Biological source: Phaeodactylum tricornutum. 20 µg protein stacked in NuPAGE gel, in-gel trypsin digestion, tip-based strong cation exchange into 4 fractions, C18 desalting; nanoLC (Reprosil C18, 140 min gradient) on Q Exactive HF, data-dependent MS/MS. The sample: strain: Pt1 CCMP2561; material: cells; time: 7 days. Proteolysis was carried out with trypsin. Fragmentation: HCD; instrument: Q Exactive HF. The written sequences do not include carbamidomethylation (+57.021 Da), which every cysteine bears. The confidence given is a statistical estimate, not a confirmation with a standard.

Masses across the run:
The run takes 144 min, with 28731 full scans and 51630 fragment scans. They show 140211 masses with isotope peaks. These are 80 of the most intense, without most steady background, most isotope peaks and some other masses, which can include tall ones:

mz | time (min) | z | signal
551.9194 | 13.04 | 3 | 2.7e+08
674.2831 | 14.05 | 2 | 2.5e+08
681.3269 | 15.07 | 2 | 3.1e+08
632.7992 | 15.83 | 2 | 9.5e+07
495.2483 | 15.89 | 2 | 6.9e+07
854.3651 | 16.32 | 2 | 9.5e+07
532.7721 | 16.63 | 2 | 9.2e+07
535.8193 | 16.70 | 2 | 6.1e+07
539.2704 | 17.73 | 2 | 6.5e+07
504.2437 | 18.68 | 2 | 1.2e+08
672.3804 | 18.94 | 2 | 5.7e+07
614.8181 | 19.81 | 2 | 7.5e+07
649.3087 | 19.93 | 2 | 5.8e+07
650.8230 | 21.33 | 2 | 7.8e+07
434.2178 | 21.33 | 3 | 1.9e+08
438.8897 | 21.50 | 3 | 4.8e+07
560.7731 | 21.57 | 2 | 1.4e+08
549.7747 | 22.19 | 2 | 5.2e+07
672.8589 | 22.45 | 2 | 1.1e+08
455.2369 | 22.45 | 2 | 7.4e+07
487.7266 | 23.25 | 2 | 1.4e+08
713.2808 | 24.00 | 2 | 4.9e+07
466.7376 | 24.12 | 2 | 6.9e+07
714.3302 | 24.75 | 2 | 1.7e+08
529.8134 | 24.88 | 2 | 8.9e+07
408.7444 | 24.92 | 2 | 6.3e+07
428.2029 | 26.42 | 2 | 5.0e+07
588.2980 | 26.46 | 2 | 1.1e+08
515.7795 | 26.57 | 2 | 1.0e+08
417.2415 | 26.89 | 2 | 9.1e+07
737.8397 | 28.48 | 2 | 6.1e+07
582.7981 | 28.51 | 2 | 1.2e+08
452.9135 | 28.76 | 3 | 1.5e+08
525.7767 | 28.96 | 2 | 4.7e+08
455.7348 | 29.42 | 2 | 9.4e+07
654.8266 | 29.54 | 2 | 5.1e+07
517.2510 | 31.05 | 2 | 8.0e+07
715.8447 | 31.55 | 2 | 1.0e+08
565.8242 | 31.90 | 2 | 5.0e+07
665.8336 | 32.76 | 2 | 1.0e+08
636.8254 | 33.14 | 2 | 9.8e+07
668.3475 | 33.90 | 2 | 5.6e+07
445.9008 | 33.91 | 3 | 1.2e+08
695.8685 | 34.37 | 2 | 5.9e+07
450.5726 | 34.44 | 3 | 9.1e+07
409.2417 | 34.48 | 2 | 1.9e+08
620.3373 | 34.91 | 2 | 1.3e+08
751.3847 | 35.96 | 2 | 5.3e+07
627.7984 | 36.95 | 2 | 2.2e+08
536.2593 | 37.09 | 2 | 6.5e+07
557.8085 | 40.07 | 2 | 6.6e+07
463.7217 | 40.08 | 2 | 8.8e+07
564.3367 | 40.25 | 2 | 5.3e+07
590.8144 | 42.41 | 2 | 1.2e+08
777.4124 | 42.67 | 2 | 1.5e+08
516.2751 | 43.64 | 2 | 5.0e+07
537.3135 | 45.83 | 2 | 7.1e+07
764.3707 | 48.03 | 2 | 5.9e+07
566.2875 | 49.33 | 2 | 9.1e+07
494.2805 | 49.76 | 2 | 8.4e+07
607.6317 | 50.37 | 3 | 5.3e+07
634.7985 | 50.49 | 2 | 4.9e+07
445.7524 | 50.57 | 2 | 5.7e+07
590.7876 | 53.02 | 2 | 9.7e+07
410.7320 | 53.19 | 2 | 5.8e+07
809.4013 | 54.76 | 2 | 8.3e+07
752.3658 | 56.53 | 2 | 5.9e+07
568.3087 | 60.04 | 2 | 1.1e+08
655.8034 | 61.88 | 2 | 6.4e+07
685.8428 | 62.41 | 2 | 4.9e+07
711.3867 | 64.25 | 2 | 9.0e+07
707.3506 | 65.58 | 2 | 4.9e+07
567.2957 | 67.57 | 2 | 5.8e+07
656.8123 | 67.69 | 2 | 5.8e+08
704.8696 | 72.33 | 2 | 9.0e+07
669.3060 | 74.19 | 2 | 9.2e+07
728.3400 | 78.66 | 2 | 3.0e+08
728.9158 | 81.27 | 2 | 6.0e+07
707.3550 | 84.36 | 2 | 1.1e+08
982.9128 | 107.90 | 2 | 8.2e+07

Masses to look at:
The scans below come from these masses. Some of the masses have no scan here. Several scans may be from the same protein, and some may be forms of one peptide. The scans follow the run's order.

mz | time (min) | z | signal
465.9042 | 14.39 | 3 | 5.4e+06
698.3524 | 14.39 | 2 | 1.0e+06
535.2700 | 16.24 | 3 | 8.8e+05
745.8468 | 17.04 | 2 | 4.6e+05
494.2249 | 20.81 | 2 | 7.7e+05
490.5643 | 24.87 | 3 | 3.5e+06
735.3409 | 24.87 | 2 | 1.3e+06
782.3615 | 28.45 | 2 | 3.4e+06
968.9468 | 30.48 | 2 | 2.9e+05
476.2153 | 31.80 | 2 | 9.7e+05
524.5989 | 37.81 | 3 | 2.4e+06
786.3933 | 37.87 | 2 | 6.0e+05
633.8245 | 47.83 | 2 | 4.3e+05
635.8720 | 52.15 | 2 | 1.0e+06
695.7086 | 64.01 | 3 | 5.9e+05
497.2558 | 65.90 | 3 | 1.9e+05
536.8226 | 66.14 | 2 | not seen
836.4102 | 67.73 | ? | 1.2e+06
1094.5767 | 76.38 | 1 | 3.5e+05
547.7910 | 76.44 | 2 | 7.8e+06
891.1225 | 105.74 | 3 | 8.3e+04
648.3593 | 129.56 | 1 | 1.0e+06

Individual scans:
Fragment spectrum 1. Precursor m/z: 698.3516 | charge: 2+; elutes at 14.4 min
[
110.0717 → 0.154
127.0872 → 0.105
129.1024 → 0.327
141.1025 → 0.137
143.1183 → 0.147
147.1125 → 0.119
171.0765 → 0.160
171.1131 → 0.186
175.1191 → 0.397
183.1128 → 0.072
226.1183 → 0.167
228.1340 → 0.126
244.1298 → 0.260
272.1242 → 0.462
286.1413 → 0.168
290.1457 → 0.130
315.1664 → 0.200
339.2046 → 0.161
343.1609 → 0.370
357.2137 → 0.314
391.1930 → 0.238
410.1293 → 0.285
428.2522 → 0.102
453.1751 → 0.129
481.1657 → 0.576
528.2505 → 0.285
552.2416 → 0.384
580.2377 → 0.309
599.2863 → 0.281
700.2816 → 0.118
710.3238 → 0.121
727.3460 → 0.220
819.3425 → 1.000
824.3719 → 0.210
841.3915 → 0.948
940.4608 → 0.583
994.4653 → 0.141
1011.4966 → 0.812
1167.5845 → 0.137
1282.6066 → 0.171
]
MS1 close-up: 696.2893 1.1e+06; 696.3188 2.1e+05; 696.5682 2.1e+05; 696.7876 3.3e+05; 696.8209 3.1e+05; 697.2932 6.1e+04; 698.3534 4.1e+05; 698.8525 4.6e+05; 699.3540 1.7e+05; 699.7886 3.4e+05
Labelled peaks: imm. H 110.0717; VA-CO internal 143.1183; VA internal 171.1131; GVA internal 228.1340; N(+0.98)GV internal 272.1242; b3 286.1413; y2 290.1457; N(+0.98)GVA internal 343.1609; y3 391.1930; y4 528.2505; y5 599.2863; y6-NH3 710.3238; y6 727.3460; y7-NH3 824.3719; y7 841.3915; y8 940.4608; y9-NH3 994.4653; y9 1011.4966; y11 1167.5845; y12 1282.6066
Best candidate: LN(+0.98)GVAVNQAHTRD - fairly high, 95%

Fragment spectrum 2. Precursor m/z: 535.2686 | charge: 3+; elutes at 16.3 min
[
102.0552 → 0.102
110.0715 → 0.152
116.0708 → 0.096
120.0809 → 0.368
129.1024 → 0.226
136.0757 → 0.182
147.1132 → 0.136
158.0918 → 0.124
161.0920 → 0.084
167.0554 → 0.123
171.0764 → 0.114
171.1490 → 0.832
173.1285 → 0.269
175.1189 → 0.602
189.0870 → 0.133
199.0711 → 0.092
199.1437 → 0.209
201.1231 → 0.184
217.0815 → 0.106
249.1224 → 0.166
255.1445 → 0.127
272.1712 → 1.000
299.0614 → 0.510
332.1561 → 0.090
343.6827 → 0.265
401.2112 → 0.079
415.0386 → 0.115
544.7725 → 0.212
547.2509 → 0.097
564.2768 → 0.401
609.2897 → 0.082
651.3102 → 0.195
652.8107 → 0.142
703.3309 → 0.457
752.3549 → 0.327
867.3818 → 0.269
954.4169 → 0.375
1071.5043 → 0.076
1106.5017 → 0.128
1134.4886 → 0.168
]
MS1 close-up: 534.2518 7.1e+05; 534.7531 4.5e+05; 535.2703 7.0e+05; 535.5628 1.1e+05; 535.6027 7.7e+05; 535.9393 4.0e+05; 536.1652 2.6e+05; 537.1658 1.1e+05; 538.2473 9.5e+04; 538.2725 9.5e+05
Labelled peaks: imm. E 102.0552; y1-NH3 158.0918; TS-CO internal 161.0920; TS-H2O internal 171.0764; a2 171.1490; VT-CO internal 173.1285; y1 175.1189; TS internal 189.0870; SE-H2O internal 199.0711; b2 199.1437; VT internal 201.1231; SE internal 217.0815; y2-NH3 255.1445; y2 272.1712; y5++ 343.6827; y3 401.2112; y9++ 544.7725; y10++ 609.2897; y11++ 652.8107; y12++ 703.3309; y9-NH3 1071.5043
Best candidate: VVTSESSLDREEPR - high, 99%

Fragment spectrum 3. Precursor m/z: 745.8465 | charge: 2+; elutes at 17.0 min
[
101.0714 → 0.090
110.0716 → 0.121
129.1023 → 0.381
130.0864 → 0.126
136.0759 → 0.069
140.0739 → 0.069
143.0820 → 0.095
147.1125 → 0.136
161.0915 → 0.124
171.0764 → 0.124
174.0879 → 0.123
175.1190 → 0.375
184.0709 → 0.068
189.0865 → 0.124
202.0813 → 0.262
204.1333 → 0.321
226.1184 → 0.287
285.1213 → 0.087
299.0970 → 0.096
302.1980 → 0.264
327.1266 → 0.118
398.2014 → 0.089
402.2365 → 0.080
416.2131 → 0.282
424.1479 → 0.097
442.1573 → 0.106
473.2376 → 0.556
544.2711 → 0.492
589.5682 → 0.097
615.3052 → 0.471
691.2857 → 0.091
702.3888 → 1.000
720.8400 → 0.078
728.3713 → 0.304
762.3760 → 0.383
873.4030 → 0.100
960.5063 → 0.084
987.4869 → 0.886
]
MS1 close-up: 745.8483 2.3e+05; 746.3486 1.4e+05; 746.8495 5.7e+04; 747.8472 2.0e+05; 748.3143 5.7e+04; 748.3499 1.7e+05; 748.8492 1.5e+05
Labelled peaks: imm. Q 101.0714; y1-H2O 129.1023; y1-NH3 130.0864; AA internal 143.0820; y1 147.1125; a2 161.0915; b2-H2O 171.0764; SN-CO internal 174.0879; SN-H2O internal 184.0709; b2 189.0865; SN internal 202.0813; y2 204.1333; PQ internal 226.1184; b3-H2O 285.1213; GPDG internal 327.1266; y4-H2O 398.2014; y4 416.2131; y5 473.2376; y6 544.2711; y7 615.3052; y8 762.3760; y9-NH3 873.4030; y10 987.4869
Best candidate: TSNSNPQFAAGPDGK - high, 99%

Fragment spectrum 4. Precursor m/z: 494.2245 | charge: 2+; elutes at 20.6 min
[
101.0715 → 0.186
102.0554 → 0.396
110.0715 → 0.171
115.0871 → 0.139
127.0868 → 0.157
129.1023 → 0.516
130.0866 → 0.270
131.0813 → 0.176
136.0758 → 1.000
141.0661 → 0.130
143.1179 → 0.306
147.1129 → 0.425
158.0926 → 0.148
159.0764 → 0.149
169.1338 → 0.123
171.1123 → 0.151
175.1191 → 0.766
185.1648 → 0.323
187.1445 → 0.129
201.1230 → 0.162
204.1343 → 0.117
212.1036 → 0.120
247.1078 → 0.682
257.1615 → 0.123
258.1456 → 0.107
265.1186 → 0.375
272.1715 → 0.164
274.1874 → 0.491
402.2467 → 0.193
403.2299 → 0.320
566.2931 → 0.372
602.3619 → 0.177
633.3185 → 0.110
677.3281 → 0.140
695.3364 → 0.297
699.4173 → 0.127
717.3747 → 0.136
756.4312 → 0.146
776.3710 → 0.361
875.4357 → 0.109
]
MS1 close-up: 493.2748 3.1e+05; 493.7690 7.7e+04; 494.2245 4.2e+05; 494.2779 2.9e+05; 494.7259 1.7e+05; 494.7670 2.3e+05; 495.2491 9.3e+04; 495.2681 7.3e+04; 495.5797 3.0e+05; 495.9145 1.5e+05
Labelled peaks: a1 102.0554; imm. Y 136.0758; y1-NH3 158.0926; y1 175.1191; y2-NH3 257.1615; a2 265.1186; y2 274.1874; y3 403.2299; y4 566.2931; y5-H2O 677.3281; y5 695.3364
Best candidate: EYEYEVR - high, 99%

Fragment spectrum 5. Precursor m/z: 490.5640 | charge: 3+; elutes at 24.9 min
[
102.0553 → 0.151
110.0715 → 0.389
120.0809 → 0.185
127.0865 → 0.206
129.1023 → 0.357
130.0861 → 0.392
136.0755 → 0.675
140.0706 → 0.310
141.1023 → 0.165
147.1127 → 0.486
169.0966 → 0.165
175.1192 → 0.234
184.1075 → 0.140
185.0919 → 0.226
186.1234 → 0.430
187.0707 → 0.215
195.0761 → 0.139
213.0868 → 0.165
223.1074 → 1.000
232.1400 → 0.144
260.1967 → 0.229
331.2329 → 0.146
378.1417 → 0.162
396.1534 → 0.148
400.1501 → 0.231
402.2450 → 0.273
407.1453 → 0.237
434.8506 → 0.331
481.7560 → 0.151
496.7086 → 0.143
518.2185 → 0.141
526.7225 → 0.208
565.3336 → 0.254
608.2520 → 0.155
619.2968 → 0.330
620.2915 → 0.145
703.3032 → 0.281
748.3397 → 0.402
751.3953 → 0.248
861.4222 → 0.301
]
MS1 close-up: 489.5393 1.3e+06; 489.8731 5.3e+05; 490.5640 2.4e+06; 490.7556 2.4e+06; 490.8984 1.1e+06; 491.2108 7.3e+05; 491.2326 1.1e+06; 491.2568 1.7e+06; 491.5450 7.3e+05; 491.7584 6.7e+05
Labelled peaks: imm. E 102.0553; imm. H 110.0715; y1 175.1192; a2 186.1234; y2 232.1400; EEH-H2O internal 378.1417; EEH internal 396.1534; y4 402.2450; y6 619.2968; y7 748.3397; y8 861.4222
Best candidate: NVEEHLEGCGLGR - high, 99%

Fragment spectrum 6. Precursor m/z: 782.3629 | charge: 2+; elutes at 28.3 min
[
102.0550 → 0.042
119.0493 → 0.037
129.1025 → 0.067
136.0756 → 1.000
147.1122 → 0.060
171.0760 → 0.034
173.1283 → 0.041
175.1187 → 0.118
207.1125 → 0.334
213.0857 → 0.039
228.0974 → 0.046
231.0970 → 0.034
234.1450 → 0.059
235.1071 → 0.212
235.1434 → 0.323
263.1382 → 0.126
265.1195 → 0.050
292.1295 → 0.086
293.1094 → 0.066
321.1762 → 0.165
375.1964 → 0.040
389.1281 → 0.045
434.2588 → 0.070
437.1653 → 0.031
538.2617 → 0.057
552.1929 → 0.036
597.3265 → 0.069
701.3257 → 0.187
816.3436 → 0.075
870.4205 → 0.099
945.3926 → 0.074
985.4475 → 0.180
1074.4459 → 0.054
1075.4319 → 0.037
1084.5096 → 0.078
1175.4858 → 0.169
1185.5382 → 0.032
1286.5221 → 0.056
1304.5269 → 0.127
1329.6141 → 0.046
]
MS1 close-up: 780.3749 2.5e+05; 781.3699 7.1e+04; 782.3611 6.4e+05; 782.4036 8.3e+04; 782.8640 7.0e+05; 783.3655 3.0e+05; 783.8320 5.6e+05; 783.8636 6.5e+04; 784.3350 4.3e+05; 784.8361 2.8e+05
Labelled peaks: imm. E 102.0550; y1-H2O 129.1025; imm. Y 136.0756; y1 147.1122; a2 207.1125; y2 234.1450; b2 235.1071; b3 292.1295; y3 321.1762; DSGE internal 389.1281; y4 434.2588; SGEY internal 437.1653; y5 597.3265; y8 870.4205; y9 985.4475; y10 1084.5096; y13 1329.6141
Best candidate: YAGSTVDSGEYLSSK - high, 99%

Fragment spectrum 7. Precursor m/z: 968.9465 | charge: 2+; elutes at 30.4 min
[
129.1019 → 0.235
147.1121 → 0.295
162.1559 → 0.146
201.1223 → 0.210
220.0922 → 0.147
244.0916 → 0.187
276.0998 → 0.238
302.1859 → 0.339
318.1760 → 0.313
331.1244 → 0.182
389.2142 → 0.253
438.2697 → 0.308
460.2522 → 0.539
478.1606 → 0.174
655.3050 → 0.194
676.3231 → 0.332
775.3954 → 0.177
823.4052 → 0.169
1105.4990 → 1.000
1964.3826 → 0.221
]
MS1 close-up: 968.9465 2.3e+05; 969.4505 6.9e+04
Labelled peaks: y1-H2O 129.1019; y1 147.1121; b2 201.1223; DQ internal 244.0916; QM(+15.99) internal 276.0998; y3 318.1760; SDQ internal 331.1244; y4 389.2142; y5 460.2522; SDQM(+15.99) internal 478.1606; b6-CH4SO 655.3050; y7 676.3231; y8 775.3954; y11 1105.4990
Best candidate: ISDQM(+15.99)QINTDVTDAAGNK - fairly high, 90%

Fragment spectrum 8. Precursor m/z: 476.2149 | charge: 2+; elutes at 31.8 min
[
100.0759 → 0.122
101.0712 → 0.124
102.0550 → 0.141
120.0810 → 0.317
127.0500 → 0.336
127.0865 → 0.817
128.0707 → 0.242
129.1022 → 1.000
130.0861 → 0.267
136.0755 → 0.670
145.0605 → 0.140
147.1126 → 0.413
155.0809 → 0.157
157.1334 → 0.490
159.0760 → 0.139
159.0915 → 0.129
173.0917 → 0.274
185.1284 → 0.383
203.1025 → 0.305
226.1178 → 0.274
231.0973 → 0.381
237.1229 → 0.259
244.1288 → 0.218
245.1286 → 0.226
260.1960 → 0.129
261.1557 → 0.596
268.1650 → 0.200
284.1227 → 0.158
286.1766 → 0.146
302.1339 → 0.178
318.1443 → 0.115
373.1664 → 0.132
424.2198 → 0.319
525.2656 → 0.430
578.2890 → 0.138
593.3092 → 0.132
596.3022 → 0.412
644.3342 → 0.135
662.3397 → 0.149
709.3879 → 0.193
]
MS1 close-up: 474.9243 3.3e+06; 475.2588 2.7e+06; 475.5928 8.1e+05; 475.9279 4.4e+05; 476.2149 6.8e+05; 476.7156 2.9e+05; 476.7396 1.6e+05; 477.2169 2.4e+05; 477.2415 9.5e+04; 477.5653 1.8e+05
Labelled peaks: y1-H2O 129.1022; y1-NH3 130.0861; a2 145.0605; y1 147.1126; imm. W 159.0915; y2 260.1960; y4 593.3092
Best candidate: GDADWM(+15.99)LK - fairly high, 90%

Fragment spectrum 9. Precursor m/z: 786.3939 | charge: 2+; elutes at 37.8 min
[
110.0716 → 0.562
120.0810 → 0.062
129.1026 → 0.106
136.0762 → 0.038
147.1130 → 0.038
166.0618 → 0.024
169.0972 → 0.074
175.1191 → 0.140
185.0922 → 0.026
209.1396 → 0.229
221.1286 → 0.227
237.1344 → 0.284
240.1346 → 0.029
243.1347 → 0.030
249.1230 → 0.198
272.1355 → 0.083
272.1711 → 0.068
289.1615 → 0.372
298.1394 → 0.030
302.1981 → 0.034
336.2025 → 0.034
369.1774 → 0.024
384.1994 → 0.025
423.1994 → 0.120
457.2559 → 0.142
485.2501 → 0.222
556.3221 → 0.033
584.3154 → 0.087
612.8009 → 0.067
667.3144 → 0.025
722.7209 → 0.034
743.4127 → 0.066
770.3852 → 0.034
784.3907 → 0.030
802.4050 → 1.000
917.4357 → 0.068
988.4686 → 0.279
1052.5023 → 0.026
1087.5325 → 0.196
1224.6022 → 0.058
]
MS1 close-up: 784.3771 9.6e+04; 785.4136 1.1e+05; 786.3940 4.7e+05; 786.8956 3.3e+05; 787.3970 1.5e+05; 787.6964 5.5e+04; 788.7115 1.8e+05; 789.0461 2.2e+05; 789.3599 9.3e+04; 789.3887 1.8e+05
Labelled peaks: imm. H 110.0716; imm. F 120.0810; y1 175.1191; VH-CO internal 209.1396; a2 221.1286; VH internal 237.1344; b2 249.1230; y2-NH3 272.1355; y2 289.1615; VHV internal 336.2025; FVH internal 384.1994; HVAD internal 423.1994; a4 457.2559; b4 485.2501; a5 556.3221; b5 584.3154; y11++ 612.8009; b7 770.3852; y7-H2O 784.3907; y7 802.4050; y8 917.4357; y9 988.4686; y10 1087.5325; y11 1224.6022
Best candidate: TFVHVADPTSIDNR - high, 99%

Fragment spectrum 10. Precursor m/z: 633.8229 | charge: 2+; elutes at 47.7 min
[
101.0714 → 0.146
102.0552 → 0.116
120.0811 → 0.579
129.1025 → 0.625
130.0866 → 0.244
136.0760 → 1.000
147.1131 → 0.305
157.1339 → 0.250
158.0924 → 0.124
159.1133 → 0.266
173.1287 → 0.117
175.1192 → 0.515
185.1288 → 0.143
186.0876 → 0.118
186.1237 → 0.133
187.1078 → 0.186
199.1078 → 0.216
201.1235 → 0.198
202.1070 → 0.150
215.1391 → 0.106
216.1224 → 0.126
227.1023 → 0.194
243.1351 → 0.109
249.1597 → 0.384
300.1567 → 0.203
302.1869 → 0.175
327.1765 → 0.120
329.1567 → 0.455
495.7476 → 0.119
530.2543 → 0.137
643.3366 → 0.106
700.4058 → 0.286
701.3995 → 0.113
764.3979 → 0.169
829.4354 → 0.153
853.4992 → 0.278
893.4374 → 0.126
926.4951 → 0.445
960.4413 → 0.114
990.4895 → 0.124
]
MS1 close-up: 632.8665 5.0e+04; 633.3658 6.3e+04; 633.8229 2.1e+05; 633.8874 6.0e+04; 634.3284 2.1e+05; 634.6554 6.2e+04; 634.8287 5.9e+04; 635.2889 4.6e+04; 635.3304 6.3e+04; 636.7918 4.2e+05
Labelled peaks: imm. E 102.0552; imm. Y 136.0760; y1-NH3 158.0924; y1 175.1192; a2 249.1597; y8++ 495.7476; y6 764.3979; y7-CH4SO 829.4354; y7 893.4374; y8-CH4SO 926.4951; y8 990.4895
Best candidate: YLPESM(+15.99)LIER - fairly high, 90%

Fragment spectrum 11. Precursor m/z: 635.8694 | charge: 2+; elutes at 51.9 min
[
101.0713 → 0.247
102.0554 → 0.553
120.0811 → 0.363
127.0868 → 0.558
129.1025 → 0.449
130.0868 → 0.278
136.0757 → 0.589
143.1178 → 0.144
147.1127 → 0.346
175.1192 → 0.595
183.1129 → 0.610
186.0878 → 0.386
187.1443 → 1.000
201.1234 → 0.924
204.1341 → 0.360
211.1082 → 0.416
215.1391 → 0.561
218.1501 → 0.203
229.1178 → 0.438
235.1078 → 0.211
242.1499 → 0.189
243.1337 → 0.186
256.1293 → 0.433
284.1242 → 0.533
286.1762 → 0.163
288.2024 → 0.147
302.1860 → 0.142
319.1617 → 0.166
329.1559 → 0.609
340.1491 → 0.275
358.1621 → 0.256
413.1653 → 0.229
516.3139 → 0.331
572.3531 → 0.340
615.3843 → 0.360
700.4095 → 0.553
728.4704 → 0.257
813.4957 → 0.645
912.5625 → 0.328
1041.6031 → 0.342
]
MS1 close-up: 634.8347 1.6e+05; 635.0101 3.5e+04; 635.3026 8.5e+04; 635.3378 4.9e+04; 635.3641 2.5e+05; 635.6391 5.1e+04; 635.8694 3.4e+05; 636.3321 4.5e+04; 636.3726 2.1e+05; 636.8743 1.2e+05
Labelled peaks: imm. Q 101.0713; a1 102.0554; y1 175.1192; a2 201.1234; b2-H2O 211.1082; b2 229.1178; b3-H2O 340.1491; b3 358.1621; y5 572.3531; y6 700.4095; y7 813.4957; y8 912.5625; y9 1041.6031
Best candidate: EVEVLQANIVR with an M+1 precursor - fairly high, 90%

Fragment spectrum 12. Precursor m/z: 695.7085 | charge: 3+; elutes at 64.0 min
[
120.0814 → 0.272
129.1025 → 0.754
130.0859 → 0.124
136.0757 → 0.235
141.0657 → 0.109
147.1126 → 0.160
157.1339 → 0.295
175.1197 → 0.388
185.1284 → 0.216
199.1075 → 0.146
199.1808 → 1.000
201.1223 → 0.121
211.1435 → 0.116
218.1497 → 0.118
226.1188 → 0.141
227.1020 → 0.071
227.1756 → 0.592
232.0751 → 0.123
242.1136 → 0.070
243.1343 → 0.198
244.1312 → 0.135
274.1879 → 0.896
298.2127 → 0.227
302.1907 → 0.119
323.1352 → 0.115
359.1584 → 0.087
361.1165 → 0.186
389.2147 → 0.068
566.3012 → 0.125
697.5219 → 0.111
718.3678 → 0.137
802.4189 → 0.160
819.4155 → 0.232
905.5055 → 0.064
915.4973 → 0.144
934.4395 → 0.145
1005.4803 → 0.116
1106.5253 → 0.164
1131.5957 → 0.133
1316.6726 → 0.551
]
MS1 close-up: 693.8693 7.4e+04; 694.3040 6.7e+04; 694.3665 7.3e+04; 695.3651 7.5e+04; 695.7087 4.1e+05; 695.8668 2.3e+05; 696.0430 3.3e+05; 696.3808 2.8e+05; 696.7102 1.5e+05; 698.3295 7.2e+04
Labelled peaks: LA-CO internal 157.1339; y1 175.1197; LA internal 185.1284; a2 199.1808; TV internal 201.1223; PL internal 211.1435; b2 227.1756; DK internal 244.1312; y2 274.1879; b3 298.2127; DDK internal 359.1584; y3 389.2147; y6 718.3678; y7 819.4155; y8 934.4395; y9 1005.4803; y10 1106.5253; y12 1316.6726
Best candidate: LLAIDDKPLTADTTVEDVR - high, 99%

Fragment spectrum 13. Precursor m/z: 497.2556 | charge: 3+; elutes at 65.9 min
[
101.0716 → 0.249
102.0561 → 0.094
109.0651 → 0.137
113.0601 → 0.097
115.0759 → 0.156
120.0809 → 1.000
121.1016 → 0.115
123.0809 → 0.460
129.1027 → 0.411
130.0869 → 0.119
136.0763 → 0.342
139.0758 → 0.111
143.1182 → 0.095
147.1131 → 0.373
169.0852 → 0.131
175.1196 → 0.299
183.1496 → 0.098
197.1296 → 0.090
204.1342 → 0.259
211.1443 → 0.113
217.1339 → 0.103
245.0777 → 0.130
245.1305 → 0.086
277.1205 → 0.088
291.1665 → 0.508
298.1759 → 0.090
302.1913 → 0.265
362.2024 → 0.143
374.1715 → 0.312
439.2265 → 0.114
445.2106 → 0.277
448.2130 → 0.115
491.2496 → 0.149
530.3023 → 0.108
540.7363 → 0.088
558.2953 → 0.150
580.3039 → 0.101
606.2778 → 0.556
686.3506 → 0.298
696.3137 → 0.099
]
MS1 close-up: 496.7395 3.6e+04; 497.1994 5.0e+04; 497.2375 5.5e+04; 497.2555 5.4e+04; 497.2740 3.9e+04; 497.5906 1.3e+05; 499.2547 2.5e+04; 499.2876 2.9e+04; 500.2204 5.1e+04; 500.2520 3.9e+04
Labelled peaks: imm. Q 101.0716; imm. E 102.0561; imm. F 120.0809; y1-H2O 129.1027; y1-NH3 130.0869; y1 147.1131; y2 204.1342; PF-CO internal 217.1339; DE internal 245.0777; PF internal 245.1305; FE internal 277.1205; y3 291.1665; y4 362.2024; PFE internal 374.1715; b4 445.2106; y5 491.2496; a5 530.3023; b5 558.2953; y6 606.2778; b6 686.3506
Best candidate: APFEIQVVDEASGK - high, 99%

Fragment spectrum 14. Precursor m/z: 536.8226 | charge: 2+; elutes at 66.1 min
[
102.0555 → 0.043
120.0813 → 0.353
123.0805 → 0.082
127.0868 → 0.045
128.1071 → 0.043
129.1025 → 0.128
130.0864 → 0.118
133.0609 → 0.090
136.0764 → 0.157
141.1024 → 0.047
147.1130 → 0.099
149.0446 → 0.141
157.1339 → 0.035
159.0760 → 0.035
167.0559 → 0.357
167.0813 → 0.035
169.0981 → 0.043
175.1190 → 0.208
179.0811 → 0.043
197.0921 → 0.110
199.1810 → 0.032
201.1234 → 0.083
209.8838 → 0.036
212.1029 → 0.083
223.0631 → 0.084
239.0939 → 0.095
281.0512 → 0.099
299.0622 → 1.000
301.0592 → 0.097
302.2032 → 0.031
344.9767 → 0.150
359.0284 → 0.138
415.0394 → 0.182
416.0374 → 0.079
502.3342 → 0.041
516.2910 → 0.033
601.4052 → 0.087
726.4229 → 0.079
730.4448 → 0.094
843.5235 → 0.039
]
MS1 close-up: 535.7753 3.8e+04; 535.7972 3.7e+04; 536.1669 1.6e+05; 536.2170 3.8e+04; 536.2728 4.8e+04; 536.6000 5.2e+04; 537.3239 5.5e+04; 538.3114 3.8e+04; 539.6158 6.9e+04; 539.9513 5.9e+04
Labelled peaks: imm. E 102.0555; b2 159.0760; y1 175.1190; b3-H2O 212.1029; y4 502.3342; y5 601.4052; y6 730.4448; y7 843.5235
Best candidate: ASALEVTLLR - fairly high, 90%

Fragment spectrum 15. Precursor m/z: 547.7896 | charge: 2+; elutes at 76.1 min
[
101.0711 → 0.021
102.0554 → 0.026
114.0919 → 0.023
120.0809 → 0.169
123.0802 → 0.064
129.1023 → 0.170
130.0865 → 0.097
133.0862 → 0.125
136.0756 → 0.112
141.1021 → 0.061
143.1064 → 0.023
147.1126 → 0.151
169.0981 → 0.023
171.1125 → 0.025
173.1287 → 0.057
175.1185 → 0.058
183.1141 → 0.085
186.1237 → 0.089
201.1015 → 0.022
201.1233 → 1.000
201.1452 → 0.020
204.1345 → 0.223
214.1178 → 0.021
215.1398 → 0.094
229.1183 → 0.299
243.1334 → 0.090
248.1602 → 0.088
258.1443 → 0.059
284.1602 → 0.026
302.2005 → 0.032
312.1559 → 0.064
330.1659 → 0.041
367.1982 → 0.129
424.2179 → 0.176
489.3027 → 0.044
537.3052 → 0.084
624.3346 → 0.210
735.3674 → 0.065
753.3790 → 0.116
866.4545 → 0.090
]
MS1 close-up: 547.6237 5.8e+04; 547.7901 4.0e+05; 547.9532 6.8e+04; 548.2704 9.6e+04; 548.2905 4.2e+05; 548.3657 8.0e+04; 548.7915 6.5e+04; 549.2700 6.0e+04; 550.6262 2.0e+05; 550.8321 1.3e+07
Labelled peaks: imm. E 102.0554; y1-H2O 129.1023; y1-NH3 130.0865; imm. Y 136.0756; y1 147.1126; LG internal 171.1125; y2-H2O 186.1237; a2 201.1233; y2 204.1345; LE-CO internal 215.1398; b2 229.1183; LE internal 243.1334; SLG internal 258.1443; LES-H2O internal 312.1559; LES internal 330.1659; y3 367.1982; y4 424.2179; y5 537.3052; y6 624.3346; y7-H2O 735.3674; y7 753.3790; y8 866.4545
Best candidate: DLLESLGYGK - high, 99%

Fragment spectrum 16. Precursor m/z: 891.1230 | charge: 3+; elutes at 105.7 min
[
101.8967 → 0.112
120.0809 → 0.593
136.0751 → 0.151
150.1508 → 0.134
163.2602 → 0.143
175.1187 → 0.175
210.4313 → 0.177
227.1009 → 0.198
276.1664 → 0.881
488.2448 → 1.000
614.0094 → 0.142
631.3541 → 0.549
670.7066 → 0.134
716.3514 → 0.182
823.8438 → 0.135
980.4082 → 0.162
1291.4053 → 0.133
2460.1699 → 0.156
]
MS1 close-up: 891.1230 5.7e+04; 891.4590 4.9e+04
Labelled peaks: imm. F 120.0809; y1 175.1187; PE internal 227.1009; y2 276.1664; y4 488.2448; b5 631.3541; y6 716.3514
Best candidate: RLDFVPEVSALEQETIQIDPDTR - low, 60% or anything else - low, 40%

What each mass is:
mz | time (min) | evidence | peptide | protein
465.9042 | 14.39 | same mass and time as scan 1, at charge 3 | LN(+0.98)GVAVNQAHTRD | 40S ribosomal protein S17 (A0A8J9X8E5)
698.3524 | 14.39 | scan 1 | LN(+0.98)GVAVNQAHTRD | 40S ribosomal protein S17 (A0A8J9X8E5)
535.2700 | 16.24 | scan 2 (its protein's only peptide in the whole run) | VVTSESSLDREEPR | Uncharacterized protein (A0A8J9S2S0) (rests on one peptide)
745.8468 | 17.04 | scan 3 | TSNSNPQFAAGPDGK | Uncharacterized protein (B5Y3J4)
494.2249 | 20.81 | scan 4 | EYEYEVR | ABC transporter domain-containing protein (B7G0T6)
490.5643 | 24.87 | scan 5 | NVEEHLEGCGLGR | ABC transporter domain-containing protein (B7G0T6)
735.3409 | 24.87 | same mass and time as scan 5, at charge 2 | NVEEHLEGCGLGR | ABC transporter domain-containing protein (B7G0T6)
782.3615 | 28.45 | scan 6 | YAGSTVDSGEYLSSK | ABC transporter domain-containing protein (B7G0T6)
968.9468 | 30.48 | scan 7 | ISDQM(+15.99)QINTDVTDAAGNK | ABC transporter domain-containing protein (B7G0T6)
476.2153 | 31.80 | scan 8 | GDADWM(+15.99)LK | ABC transporter domain-containing protein (B7G0T6)
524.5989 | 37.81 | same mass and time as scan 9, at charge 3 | TFVHVADPTSIDNR | Uncharacterized protein (B5Y3J4)
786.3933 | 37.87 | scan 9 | TFVHVADPTSIDNR | Uncharacterized protein (B5Y3J4)
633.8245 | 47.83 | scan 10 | YLPESM(+15.99)LIER | C-terminal processing peptidase (B7GBC3)
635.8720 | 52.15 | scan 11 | EVEVLQANIVR with an M+1 precursor | C-terminal processing peptidase (B7GBC3)
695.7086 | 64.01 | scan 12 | LLAIDDKPLTADTTVEDVR | C-terminal processing peptidase (B7GBC3)
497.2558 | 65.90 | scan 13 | APFEIQVVDEASGK | ABC transporter domain-containing protein (B7G0T6)
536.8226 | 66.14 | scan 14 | ASALEVTLLR | C-terminal processing peptidase (B7GBC3)
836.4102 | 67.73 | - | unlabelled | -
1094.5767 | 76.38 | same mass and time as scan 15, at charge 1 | DLLESLGYGK | 40S ribosomal protein S17 (A0A8J9X8E5)
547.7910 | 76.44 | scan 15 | DLLESLGYGK | 40S ribosomal protein S17 (A0A8J9X8E5)
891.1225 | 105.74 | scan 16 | RLDFVPEVSALEQETIQIDPDTR (uncertain) | 40S ribosomal protein S17 (A0A8J9X8E5), if the peptide is right
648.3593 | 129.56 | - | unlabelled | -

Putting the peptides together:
- Scans 1 and 15: 2 peptides of 40S ribosomal protein S17 (PTTT1_LOCUS51607, A0A8J9X8E5). These scans cover residues 102-124 of its 124 residues. Scan 16 may belong here too.
- Scans 3 and 9: 2 peptides of Uncharacterized protein (PHATR_46710, B5Y3J4). These scans cover residues 159-187 of its 648 residues.
- Scans 4, 5, 6, 7, 8 and 13: 6 peptides of ABC transporter domain-containing protein (PHATRDRAFT_27838, B7G0T6). These scans cover residues 775-788, 810-831, 864-876, 965-972 and 977-994 of its 1040 residues.
- Scans 10, 11, 12 and 14: 4 peptides of C-terminal processing peptidase (PHATRDRAFT_49652, B7GBC3). These scans cover residues 370-388, 657-666, 738-748 and 773-782 of its 842 residues.